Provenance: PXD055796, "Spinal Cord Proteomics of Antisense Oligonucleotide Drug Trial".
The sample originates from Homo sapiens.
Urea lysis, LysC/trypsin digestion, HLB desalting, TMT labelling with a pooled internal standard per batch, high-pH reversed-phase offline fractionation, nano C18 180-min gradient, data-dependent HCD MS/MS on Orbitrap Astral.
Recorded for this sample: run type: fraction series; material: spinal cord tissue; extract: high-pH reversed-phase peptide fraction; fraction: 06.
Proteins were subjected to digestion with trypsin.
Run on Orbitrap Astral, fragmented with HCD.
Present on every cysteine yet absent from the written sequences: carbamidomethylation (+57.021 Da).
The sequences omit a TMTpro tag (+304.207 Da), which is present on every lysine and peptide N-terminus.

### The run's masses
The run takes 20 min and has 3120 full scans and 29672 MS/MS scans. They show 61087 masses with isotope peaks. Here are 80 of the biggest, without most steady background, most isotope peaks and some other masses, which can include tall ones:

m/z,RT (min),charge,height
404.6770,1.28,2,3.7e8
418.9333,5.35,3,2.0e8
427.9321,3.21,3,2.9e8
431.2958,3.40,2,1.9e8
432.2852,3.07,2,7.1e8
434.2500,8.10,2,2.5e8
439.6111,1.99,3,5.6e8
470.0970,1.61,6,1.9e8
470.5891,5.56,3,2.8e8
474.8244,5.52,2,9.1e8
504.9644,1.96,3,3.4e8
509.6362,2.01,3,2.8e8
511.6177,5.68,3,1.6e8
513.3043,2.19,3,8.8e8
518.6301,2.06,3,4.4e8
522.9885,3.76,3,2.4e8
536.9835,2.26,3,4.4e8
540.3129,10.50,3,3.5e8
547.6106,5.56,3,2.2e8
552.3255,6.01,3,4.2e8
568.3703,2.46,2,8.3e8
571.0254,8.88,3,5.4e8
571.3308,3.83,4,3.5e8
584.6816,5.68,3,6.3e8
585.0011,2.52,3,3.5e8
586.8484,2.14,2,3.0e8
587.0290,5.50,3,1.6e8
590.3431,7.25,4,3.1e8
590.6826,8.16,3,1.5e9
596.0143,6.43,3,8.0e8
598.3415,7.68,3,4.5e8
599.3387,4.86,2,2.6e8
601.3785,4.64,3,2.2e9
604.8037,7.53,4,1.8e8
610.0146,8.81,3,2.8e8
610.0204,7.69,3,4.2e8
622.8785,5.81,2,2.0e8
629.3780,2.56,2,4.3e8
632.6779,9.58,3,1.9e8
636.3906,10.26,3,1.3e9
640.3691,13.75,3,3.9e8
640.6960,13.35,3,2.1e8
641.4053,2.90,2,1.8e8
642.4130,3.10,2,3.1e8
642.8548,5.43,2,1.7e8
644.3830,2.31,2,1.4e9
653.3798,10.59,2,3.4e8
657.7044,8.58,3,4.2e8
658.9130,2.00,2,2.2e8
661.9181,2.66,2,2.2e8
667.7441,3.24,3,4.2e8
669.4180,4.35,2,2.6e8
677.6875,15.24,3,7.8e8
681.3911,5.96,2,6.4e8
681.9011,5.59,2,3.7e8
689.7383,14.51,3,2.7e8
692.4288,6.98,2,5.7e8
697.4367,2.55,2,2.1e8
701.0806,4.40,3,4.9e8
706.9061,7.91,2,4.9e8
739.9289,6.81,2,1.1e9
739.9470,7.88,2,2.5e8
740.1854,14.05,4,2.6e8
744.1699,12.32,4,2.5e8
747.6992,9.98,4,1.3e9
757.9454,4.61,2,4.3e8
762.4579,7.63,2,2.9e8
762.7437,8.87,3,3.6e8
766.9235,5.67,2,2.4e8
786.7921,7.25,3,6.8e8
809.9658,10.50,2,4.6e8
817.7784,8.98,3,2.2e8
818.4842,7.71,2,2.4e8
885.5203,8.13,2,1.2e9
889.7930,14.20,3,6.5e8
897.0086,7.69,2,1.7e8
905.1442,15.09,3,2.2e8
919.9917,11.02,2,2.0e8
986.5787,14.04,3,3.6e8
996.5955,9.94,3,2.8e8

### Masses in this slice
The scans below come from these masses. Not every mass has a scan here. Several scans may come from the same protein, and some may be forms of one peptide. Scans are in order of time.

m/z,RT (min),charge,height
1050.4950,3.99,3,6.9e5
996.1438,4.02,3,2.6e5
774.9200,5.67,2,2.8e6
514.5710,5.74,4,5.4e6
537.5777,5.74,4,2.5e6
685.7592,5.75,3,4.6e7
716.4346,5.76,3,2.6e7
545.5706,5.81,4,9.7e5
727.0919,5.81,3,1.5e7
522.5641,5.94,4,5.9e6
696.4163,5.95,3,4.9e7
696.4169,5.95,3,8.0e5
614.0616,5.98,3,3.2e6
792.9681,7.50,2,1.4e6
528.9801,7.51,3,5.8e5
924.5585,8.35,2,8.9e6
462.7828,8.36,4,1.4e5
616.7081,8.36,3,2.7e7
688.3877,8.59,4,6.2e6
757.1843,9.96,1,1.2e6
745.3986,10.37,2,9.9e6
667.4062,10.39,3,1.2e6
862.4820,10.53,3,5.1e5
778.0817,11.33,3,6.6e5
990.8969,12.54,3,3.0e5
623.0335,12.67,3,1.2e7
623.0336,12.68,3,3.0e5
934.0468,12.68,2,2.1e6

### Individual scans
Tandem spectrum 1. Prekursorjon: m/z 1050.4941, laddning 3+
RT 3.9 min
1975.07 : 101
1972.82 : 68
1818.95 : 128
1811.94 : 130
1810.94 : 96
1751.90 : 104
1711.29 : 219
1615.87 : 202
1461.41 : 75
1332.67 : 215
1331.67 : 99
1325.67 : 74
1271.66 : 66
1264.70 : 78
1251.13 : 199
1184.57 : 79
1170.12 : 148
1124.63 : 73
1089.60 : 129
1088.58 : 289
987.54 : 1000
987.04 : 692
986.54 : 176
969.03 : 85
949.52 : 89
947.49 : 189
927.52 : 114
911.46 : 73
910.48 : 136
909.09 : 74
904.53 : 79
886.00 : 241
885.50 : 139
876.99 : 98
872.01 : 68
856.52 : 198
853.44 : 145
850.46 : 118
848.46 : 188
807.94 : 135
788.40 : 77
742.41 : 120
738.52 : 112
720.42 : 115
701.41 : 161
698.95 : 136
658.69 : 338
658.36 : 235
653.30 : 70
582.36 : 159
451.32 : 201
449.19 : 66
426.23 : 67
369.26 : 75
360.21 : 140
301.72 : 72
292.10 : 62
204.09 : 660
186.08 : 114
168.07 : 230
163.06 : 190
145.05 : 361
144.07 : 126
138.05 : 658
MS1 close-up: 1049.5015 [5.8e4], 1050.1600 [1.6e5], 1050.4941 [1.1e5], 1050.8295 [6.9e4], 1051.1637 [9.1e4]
Peak labels: {"y1": 451.32, "y2": 582.36, "y3++": 360.21, "y4": 850.46, "y5": 949.52, "y8": 1264.70, "y3-H2O": 701.41, "ox HexNAc fragment": 138.05, "ox HexNAc fragment": 144.07, "ox HexNAc-2H2O": 168.07, "ox HexNAc-H2O": 186.08, "ox HexNAc": 204.09, "Y1+++": 658.36, "Y0++": 885.50, "Y1++": 987.04, "Y2++": 1088.58, "Y5++": 1331.67, "Y1+++ M+1": 658.69, "Y0++ M+1": 886.00, "Y1++ M+1": 987.54}
Candidate peptides: {"N[Glycan:HexNAc2Hex6]STTLVMHMK with an M+1 precursor": 0.90}

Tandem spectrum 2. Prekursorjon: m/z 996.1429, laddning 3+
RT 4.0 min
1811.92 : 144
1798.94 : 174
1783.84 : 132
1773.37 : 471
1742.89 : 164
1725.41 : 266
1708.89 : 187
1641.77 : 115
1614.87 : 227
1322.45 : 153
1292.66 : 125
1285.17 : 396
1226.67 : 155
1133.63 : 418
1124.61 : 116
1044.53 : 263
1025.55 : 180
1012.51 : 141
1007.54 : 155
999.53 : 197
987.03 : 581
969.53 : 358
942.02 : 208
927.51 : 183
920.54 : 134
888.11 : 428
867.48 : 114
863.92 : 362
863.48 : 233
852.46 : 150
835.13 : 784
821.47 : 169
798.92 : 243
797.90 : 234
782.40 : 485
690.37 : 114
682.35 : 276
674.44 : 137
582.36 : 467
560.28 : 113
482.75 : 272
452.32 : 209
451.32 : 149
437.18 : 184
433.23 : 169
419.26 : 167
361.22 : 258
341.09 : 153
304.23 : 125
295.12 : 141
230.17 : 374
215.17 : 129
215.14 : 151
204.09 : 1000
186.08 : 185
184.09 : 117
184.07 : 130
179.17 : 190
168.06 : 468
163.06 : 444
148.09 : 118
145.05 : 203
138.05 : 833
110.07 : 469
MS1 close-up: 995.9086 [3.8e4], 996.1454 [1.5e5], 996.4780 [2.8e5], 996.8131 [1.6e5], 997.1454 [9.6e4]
Peak labels: {"y1": 451.32, "y2": 582.36, "b1": 419.26, "b5": 821.47, "b6": 920.54, "b4-H2O": 690.37, "ox HexNAc fragment": 138.05, "ox HexNAc-2H2O": 168.06, "ox HexNAc-H2O": 186.08, "ox HexNAc": 204.09, "Y5+++": 888.11, "Y1++": 987.03, "imm H": 110.07}
Candidate peptides: {"N[Glycan:HexNAc2Hex5]STTLVMHMK": 0.90}

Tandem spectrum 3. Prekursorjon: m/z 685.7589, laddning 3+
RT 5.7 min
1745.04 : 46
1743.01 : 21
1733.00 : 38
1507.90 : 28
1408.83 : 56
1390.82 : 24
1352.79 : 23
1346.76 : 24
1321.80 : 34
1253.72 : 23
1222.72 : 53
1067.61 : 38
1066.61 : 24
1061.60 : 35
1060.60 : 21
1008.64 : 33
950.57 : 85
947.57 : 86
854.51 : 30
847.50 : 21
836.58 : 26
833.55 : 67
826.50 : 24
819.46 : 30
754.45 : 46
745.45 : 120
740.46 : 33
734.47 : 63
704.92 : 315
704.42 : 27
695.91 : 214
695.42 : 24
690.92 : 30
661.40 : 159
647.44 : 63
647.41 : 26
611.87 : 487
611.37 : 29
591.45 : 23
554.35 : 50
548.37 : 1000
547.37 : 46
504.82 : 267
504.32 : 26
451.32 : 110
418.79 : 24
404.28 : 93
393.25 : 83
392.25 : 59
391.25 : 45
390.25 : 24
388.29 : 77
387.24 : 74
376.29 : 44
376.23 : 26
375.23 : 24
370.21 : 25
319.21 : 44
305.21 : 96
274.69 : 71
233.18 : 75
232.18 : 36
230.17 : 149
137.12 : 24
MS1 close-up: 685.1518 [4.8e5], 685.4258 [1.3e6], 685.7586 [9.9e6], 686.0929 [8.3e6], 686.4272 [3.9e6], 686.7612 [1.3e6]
Peak labels: {"y1": 451.32, "y2": 548.37, "y2++": 274.69, "y3": 647.44, "y4": 734.47, "y5": 833.55, "y10++": 826.50, "b1": 404.28, "b2": 836.58, "b2++": 418.79, "b4": 1008.64, "b4++": 504.82, "b5++": 554.35, "b6": 1222.72, "b6++": 611.87, "b7": 1321.80, "b7++": 661.40, "b8": 1408.83, "b8++": 704.92, "b9": 1507.90, "b9++": 754.45, "b8-H2O": 1390.82, "b8-H2O++": 695.91, "b9-H2O++": 745.45, "a1": 376.29, "intact tag": 305.21}
Candidate peptides: {"VKGDVDVSVPK": 0.99}

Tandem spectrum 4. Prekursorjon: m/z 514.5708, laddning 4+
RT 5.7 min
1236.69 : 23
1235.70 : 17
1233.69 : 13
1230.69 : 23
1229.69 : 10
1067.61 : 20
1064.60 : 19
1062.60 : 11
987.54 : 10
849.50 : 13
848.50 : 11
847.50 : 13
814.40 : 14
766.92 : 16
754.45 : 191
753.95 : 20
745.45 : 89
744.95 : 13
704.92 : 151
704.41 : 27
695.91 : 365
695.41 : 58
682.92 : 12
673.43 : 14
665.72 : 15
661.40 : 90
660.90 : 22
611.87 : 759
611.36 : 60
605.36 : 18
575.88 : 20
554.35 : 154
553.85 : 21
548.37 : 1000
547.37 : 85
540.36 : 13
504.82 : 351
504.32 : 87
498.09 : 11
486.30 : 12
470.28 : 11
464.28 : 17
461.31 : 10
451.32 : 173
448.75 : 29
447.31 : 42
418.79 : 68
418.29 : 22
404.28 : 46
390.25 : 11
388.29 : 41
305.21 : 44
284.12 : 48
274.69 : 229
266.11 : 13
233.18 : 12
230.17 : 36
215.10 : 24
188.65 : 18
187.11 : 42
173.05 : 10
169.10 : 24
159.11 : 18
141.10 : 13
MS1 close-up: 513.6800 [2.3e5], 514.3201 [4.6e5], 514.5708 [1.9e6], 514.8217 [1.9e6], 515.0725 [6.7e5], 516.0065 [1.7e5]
The same neutral mass as scan 3, in a different charge state and at about the same time. The peaks in common include that scan's b5++, b6++, b7++, b8++, b9++, y1, y2 and y2++.
Peak labels: {"y1": 451.32, "y2": 548.37, "y2++": 274.69, "b1": 404.28, "b2++": 418.79, "b3++": 447.31, "b4++": 504.82, "b5++": 554.35, "b6++": 611.87, "b7++": 661.40, "b8++": 704.92, "b9++": 754.45, "b8-H2O++": 695.91, "b9-H2O++": 745.45, "int(VS-CO)": 159.11, "int(VS-H2O)": 169.10, "int(GD)": 173.05, "int(VS)": 187.11, "int(DV)": 215.10, "int(KGD)": 605.36, "intact tag": 305.21}
Candidate peptides: {"VKGDVDVSVPK": 0.99}

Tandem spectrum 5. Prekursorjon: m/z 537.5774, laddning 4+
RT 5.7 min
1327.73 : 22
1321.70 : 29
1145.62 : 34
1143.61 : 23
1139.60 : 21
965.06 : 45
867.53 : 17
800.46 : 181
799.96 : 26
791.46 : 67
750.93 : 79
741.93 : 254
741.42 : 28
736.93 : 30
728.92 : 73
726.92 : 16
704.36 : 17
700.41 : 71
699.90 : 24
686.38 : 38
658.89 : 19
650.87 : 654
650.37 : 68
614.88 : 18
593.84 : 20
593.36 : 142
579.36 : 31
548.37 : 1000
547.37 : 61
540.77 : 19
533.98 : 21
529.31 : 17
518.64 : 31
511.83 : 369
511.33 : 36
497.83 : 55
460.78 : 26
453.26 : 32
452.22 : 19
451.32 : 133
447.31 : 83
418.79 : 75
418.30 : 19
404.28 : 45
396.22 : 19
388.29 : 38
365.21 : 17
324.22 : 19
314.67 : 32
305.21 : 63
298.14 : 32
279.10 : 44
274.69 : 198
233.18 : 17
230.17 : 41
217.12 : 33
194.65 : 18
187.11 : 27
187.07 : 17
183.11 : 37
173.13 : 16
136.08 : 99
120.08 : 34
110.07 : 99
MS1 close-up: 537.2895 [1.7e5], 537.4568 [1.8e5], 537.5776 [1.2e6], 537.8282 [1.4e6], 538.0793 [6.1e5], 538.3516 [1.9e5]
Peak labels: {"y1": 451.32, "y2": 548.37, "y2++": 274.69, "y3++": 324.22, "b1": 404.28, "b2++": 418.79, "b3++": 447.31, "b4++": 511.83, "b5++": 593.36, "b6++": 650.87, "b7++": 700.41, "b8++": 750.93, "b9++": 800.46, "b8-H2O++": 741.93, "b9-H2O++": 791.46, "int(GE)": 187.07, "int(YD)": 279.10, "imm Y": 136.08, "intact tag": 305.21}
Candidate peptides: {"VKGEYDVTVPK": 0.99}

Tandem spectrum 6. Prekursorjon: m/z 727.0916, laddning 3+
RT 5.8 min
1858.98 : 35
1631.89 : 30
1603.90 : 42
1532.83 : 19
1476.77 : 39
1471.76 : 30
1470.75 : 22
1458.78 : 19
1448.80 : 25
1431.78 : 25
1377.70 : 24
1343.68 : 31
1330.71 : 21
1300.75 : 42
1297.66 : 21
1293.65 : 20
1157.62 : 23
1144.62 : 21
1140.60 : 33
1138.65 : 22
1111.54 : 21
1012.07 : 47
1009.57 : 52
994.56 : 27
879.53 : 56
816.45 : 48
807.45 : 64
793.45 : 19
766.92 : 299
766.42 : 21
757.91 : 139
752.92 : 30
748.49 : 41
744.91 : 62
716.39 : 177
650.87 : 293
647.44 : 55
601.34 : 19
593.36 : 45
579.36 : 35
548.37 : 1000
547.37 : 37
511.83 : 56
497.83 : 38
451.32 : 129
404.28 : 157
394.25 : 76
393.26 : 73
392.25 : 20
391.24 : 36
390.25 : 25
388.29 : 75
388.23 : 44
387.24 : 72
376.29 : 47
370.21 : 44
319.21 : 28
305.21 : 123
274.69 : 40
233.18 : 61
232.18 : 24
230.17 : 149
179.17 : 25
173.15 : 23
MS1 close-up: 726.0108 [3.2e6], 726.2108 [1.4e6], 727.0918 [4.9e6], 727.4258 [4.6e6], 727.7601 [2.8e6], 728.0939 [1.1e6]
Peak labels: {"y1": 451.32, "y2": 548.37, "y2++": 274.69, "y3": 647.44, "y4": 748.49, "y5": 879.53, "y6": 994.56, "y7": 1157.62, "y9": 1343.68, "b1": 404.28, "b4++": 511.83, "b5++": 593.36, "b6": 1300.75, "b6++": 650.87, "b7": 1431.78, "b7++": 716.39, "b8": 1532.83, "b8++": 766.92, "b9": 1631.89, "b9++": 816.45, "y7-NH3": 1140.60, "b8-H2O++": 757.91, "b9-H2O++": 807.45, "a1": 376.29, "a9": 1603.90, "intact tag": 305.21}
Candidate peptides: {"VKGEYDMTVPK": 0.99}

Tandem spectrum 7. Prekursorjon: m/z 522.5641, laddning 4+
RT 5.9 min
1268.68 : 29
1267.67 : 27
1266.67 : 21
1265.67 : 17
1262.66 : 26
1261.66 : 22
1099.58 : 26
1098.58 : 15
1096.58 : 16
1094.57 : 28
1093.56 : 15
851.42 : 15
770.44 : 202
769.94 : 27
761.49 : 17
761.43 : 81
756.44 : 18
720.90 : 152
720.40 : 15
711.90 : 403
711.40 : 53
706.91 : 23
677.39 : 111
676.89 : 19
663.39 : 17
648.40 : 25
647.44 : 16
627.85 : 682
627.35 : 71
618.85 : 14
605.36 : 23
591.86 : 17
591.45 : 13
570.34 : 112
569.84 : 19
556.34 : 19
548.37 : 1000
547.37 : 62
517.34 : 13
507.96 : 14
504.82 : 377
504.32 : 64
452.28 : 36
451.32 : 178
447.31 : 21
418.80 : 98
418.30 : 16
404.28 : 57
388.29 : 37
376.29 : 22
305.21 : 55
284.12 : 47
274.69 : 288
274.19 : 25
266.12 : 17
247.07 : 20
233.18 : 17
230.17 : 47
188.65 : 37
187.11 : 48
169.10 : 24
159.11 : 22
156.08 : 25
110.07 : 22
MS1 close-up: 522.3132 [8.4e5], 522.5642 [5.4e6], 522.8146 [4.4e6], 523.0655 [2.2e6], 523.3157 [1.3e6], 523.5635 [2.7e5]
Peak labels: {"y1": 451.32, "y2": 548.37, "y2++": 274.69, "y3": 647.44, "b1": 404.28, "b2++": 418.80, "b3++": 447.31, "b4++": 504.82, "b5++": 570.34, "b6++": 627.85, "b7++": 677.39, "b8++": 720.90, "b9++": 770.44, "b6-H2O++": 618.85, "b8-H2O++": 711.90, "b9-H2O++": 761.43, "a1": 376.29, "int(VS-CO)": 159.11, "int(VS-H2O)": 169.10, "int(VS)": 187.11, "int(DM)": 247.07, "int(KGD)": 605.36, "intact tag": 305.21}
Candidate peptides: {"VKGDMDVSVPK": 0.99}

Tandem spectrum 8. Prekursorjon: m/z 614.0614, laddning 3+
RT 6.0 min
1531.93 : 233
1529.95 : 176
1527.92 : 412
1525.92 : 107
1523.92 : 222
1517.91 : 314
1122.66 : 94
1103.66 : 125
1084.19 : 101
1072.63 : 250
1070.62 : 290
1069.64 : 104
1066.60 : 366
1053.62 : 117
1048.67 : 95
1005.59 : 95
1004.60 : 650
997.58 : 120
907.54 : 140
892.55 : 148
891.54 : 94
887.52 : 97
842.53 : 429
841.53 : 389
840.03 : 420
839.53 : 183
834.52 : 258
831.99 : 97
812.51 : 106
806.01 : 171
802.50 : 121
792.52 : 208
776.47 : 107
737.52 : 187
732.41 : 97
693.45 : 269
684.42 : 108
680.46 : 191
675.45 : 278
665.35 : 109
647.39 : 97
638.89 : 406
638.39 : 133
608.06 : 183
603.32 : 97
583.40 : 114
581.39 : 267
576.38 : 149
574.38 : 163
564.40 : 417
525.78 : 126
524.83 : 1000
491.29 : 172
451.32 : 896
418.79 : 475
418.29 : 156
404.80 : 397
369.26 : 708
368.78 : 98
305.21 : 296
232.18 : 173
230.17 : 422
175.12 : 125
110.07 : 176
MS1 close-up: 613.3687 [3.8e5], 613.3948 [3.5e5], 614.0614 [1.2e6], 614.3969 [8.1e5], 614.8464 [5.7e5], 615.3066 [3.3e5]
Peak labels: {"y1": 451.32, "y2": 564.40, "y3": 693.45, "y4": 792.52, "y5": 907.54, "y6": 1004.60, "y7": 1103.66, "b1": 737.52, "b1++": 369.26, "b2++": 418.79, "b4": 1048.67, "b4++": 524.83, "b6++": 638.89, "y3-H2O": 675.45, "prec-H2O+++": 608.06, "intact tag": 305.21}
Candidate peptides: {"KVPDVEIK": 0.50, "KVPDVELK": 0.50}
The I/L forms fit the peaks equally well.

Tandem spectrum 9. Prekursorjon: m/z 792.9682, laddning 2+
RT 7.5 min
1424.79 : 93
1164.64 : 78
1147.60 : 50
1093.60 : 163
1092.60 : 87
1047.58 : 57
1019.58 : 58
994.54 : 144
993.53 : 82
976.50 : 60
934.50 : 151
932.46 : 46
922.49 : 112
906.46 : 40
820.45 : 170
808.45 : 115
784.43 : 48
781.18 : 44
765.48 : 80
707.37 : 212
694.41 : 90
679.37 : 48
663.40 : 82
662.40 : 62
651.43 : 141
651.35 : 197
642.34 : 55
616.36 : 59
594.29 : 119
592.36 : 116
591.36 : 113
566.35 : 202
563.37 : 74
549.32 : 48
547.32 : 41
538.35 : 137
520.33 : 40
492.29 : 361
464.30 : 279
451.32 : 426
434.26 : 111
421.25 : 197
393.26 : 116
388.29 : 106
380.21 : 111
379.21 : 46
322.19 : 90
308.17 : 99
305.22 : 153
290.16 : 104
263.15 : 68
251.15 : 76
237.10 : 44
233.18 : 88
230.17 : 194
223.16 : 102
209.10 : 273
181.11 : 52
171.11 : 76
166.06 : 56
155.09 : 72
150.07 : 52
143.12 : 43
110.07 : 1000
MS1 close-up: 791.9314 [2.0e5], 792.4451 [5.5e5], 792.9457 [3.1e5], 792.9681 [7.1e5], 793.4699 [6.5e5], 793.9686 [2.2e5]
Peak labels: {"y1": 451.32, "y2": 538.35, "y3": 651.43, "y4": 765.48, "b1": 434.26, "b2": 594.29, "b3": 707.37, "b4": 820.45, "b5": 934.50, "b6": 1047.58, "a3": 679.37, "intact tag": 305.22}
Candidate peptides: {"ECLINISK": 0.99}

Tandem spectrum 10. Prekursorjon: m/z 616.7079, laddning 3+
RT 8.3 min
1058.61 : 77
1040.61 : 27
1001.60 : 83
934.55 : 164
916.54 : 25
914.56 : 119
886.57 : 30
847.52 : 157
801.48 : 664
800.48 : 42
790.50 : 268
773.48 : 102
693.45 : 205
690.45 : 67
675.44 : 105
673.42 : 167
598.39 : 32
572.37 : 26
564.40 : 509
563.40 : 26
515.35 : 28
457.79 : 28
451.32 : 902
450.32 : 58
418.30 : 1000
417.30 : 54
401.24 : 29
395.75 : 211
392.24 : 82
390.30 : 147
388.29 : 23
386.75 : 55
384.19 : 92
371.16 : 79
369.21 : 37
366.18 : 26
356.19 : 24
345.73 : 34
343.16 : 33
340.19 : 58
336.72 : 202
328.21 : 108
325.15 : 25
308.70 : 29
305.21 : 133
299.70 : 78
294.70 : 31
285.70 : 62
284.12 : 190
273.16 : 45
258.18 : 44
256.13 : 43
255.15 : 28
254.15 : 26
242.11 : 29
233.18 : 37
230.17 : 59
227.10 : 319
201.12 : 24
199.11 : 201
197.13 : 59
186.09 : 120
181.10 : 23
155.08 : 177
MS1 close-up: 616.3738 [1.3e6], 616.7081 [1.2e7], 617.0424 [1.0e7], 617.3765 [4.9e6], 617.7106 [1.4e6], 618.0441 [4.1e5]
Peak labels: {"y1": 451.32, "y2": 564.40, "y3": 693.45, "y4": 790.50, "y4++": 395.75, "y5": 847.52, "y6": 934.55, "b1": 418.30, "b2": 515.35, "b4": 673.42, "b5": 801.48, "b6": 914.56, "b7": 1001.60, "b8": 1058.61, "y3-H2O": 675.44, "y4-H2O++": 386.75, "y6-H2O": 916.54, "b3-H2O": 598.39, "b8-H2O": 1040.61, "a1": 390.30, "a5": 773.48, "a6": 886.57, "int(GP)": 155.08, "int(PT-H2O)": 181.10, "int(GQ)": 186.09, "int(PT)": 199.11, "int(IS)": 201.12, "int(PE)": 227.10, "int(SGP)": 242.11, "int(PTG)": 256.13, "int(GPE)": 284.12, "int(PEI)": 340.19, "int(SGPE)": 371.16, "int(PTGQ)": 384.19, "intact tag": 305.21}
Candidate peptides: {"LPTGQISGPEIK": 0.99}

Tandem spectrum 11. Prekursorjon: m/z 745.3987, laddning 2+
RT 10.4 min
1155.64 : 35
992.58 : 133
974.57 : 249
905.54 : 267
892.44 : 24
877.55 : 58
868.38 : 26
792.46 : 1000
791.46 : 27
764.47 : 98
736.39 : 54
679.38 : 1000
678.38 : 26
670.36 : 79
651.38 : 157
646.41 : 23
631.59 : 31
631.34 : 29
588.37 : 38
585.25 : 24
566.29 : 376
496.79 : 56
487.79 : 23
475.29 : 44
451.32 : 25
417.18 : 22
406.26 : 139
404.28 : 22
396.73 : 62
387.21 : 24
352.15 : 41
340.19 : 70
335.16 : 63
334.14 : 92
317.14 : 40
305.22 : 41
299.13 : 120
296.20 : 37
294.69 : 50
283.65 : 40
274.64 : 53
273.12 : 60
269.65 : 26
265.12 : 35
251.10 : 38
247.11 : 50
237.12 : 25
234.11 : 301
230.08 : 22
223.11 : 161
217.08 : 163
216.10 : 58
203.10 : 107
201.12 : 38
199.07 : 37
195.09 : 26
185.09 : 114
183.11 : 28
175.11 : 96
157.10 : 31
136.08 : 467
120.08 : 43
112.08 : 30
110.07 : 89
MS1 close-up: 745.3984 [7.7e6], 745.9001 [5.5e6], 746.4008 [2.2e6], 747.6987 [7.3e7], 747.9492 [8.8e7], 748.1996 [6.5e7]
Peak labels: {"y2": 234.11, "y3": 335.16, "y5": 585.25, "b1": 406.26, "b2": 566.29, "b3": 679.38, "b4": 792.46, "b5": 905.54, "b6": 992.58, "b7": 1155.64, "y2-H2O": 216.10, "y2-NH3": 217.08, "y3-H2O": 317.14, "b6-H2O": 974.57, "a3": 651.38, "a4": 764.47, "a5": 877.55, "prec-H2O++": 736.39, "int(TT-CO)": 175.11, "int(IS-H2O)": 183.11, "int(TT-H2O)": 185.09, "int(IS)": 201.12, "int(TT)": 203.10, "int(SY-CO)": 223.11, "int(YT-CO)": 237.12, "int(YT-H2O)": 247.11, "int(SY)": 251.10, "int(YT)": 265.12, "int(SYT-H2O)": 334.14, "int(SYT)": 352.15, "int(CLL)": 387.21, "imm Y": 136.08, "intact tag": 305.22}
Candidate peptides: {"TCLLISYTTN": 0.99}

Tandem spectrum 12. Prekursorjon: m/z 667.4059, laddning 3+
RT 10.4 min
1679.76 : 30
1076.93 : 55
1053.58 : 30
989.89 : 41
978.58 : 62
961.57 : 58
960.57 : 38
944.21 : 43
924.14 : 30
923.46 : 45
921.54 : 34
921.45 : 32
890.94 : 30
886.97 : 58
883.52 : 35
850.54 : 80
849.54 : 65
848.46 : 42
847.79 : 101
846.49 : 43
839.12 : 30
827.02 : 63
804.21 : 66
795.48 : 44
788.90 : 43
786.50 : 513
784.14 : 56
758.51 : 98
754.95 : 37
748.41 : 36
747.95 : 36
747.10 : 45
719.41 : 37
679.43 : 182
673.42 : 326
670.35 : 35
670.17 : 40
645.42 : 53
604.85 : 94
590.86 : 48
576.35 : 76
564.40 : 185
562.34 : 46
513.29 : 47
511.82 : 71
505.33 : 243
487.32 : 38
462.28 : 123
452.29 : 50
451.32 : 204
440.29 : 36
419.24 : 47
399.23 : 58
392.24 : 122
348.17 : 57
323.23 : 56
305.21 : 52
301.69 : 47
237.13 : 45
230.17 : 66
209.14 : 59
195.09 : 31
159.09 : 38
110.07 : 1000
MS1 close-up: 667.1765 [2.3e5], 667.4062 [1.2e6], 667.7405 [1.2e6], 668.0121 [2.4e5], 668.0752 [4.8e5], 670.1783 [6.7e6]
Peak labels: {"y1": 451.32, "y2": 564.40, "y3": 679.43, "y5": 849.54, "y6": 978.58, "b1": 392.24, "b2": 505.33, "b4": 673.42, "b5": 786.50, "b6++": 462.28, "b7++": 511.82, "b8++": 576.35, "b9++": 604.85, "y6-H2O": 960.57, "b2-H2O": 487.32, "a4": 645.42, "a5": 758.51, "int(HV-CO)": 209.14, "int(HV)": 237.13, "int(PAIH)": 419.24, "imm H": 110.07, "intact tag": 305.21}
Candidate peptides: {"SLPAIHVEGLDIK": 0.99}

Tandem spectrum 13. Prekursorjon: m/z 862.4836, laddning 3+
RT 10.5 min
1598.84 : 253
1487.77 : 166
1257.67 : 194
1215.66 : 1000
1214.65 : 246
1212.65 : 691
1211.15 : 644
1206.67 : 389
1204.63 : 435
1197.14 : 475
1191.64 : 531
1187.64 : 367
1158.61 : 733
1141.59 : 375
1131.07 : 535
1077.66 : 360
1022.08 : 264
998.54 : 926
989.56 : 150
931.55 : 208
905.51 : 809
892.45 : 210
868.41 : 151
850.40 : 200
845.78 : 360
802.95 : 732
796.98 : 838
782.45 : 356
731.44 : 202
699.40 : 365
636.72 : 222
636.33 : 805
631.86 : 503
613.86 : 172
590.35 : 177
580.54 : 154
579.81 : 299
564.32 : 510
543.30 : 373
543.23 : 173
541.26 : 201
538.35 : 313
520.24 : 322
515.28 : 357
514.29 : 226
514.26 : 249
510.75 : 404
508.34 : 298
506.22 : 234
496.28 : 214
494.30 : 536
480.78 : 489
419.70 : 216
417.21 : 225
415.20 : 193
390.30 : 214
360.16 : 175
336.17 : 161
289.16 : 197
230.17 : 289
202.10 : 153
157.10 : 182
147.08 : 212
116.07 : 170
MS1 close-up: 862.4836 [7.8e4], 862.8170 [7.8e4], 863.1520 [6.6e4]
Peak labels: {"y3": 289.16, "y12": 1158.61, "y12++": 579.81, "y13": 1257.67, "y17": 1598.84, "y21++": 998.54, "b3": 590.35, "b7++": 494.30, "b16++": 905.51, "y12-NH3": 1141.59, "b8-NH3++": 514.29, "b23-H2O++": 1197.14, "int(PAVDI)": 496.28}
Candidate peptides: {"GLDLGGR[Methyl]GGVQVPAVDISSSLGGR": 0.35}

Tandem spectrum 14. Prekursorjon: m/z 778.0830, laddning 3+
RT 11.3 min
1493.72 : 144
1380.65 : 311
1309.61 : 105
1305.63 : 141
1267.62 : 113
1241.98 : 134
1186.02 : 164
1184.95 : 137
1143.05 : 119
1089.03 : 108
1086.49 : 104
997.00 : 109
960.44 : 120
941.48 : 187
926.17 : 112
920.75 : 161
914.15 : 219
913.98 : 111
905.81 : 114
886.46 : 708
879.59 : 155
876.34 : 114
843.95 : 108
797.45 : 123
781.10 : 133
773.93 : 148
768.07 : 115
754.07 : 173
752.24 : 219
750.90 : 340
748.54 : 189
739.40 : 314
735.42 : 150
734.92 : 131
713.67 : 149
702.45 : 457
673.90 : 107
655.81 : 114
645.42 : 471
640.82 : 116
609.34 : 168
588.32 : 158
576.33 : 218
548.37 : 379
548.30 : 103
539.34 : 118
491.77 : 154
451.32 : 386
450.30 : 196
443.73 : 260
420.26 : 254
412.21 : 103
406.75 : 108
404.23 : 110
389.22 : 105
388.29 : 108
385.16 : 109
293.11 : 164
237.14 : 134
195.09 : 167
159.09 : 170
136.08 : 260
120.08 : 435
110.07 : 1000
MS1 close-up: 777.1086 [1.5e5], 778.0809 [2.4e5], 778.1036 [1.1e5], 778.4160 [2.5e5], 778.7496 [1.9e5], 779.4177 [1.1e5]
Peak labels: {"y1": 451.32, "y2": 548.37, "y3": 645.42, "y4": 702.45, "y5++": 420.26, "b3": 576.33, "b4": 739.40, "b5": 886.46, "b8": 1309.61, "b9": 1380.65, "b10": 1493.72, "int(HG)": 195.09, "int(YE)": 293.11, "imm H": 110.07, "imm F": 120.08, "imm Y": 136.08}
Candidate peptides: {"DGVYFMYEALHGPPK": 0.99}

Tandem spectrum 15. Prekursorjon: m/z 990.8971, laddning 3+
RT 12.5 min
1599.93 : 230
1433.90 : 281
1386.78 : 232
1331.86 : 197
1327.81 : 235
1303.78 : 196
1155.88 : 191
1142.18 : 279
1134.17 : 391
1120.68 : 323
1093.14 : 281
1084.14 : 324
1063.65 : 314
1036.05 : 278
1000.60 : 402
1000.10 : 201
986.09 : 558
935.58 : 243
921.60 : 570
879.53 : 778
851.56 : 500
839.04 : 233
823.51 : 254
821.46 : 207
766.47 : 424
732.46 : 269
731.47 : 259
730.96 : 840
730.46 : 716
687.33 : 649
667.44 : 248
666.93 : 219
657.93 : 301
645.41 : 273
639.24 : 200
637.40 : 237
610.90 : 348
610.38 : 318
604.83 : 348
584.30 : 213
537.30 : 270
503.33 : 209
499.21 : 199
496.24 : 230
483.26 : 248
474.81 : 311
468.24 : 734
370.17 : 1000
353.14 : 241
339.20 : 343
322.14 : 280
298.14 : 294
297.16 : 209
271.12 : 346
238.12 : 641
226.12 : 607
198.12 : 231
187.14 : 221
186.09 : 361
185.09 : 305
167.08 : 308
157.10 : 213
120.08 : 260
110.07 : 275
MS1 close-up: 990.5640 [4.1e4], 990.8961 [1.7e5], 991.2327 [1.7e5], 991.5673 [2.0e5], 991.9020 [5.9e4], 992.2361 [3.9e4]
Peak labels: {"y7": 687.33, "b3": 851.56, "b4++": 474.81, "b5++": 503.33, "b7++": 610.38, "b8++": 666.93, "b9++": 730.96, "b10++": 766.47, "b13++": 935.58, "b14++": 1000.10, "b16++": 1093.14, "b8-H2O++": 657.93, "b16-H2O++": 1084.14, "b17-NH3++": 1134.17, "int(QAP)": 297.16, "int(PQL)": 339.20, "int(PSAN)": 370.17, "int(PQLE)": 468.24, "int(PSANI)": 483.26, "b14++ M+1": 1000.60}
Candidate peptides: {"GGKPGLTIQAPQLEVSVPSANIEG": 0.90}

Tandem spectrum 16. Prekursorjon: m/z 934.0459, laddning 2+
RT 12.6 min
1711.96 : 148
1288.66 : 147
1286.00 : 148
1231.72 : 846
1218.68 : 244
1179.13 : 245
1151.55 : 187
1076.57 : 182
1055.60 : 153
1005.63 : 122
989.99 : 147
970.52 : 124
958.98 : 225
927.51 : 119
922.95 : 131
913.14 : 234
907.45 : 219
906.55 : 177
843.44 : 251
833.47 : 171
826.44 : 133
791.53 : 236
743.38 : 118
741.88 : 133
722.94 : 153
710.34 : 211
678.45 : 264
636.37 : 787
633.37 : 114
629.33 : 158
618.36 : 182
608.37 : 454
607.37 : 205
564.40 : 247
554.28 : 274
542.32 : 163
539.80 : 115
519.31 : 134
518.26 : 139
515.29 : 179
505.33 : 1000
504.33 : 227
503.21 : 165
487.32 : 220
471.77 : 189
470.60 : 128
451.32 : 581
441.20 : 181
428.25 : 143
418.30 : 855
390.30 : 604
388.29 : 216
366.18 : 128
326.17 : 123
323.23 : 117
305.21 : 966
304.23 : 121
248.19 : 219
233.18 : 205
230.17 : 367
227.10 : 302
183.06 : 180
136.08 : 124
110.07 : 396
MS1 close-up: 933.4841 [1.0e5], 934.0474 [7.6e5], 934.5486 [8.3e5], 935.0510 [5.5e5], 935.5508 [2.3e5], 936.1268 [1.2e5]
Peak labels: {"y1": 451.32, "y2": 564.40, "y3": 678.45, "y4": 791.53, "y5": 906.55, "y6": 1005.63, "y8": 1231.72, "b1": 418.30, "b2": 505.33, "b3": 636.37, "b7": 1076.57, "y8-H2O++": 607.37, "b2-H2O": 487.32, "b3-H2O": 618.36, "a1": 390.30, "a3": 608.37, "int(PE)": 227.10, "int(PEV)": 326.17, "int(PEVD)": 441.20, "int(PEVDL)": 554.28, "intact tag": 305.21}
Candidate peptides: {"ISMPEVDLNLK": 0.98}

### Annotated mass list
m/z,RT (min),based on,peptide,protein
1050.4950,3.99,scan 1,N[Glycan:HexNAc2Hex6]STTLVMHMK with an M+1 precursor,LRP1
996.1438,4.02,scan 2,N[Glycan:HexNAc2Hex5]STTLVMHMK,LRP1
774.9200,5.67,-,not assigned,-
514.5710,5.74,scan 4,VKGDVDVSVPK,AHNAK
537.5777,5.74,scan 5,VKGEYDVTVPK,AHNAK
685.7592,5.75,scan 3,VKGDVDVSVPK,AHNAK
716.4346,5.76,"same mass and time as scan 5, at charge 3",VKGEYDVTVPK,AHNAK
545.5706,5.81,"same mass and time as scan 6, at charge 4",VKGEYDMTVPK,AHNAK
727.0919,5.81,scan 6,VKGEYDMTVPK,AHNAK
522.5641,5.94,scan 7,VKGDMDVSVPK,AHNAK
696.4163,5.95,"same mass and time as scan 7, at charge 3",VKGDMDVSVPK,AHNAK
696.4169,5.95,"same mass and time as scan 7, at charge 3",VKGDMDVSVPK,AHNAK
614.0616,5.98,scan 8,KVPDVEIK (I or L uncertain),AHNAK
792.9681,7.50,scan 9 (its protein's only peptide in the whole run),ECLINISK,NF1 (rests on one peptide)
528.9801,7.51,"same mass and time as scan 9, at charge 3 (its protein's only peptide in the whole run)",ECLINISK,NF1 (rests on one peptide)
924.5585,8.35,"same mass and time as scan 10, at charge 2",LPTGQISGPEIK,AHNAK
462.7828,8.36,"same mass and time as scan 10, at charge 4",LPTGQISGPEIK,AHNAK
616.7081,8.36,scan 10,LPTGQISGPEIK,AHNAK
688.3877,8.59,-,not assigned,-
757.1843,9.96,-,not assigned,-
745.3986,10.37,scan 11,TCLLISYTTN,CDC42 (or a close relative)
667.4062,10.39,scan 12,SLPAIHVEGLDIK,AHNAK
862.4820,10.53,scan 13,GLDLGGR[Methyl]GGVQVPAVDISSSLGGR (only a guess),"AHNAK, if the peptide is right"
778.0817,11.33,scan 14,DGVYFMYEALHGPPK,ADSS1
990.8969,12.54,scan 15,GGKPGLTIQAPQLEVSVPSANIEG,AHNAK
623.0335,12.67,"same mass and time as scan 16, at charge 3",ISMPEVDLNLK,AHNAK
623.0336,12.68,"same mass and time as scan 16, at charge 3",ISMPEVDLNLK,AHNAK
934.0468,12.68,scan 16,ISMPEVDLNLK,AHNAK

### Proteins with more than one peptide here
- Scans 3, 4, 5, 6, 7, 8, 10, 12, 15 and 16: 9 peptides of Neuroblast differentiation-associated protein AHNAK (AHNAK, Q09666). These scans cover residues 342-365, 711-721, 848-855, 960-970, 1209-1219, 1667-1677, 4129-4139, 5125-5137 and 5513-5524 of its 5890 residues. Scan 13 may belong here too.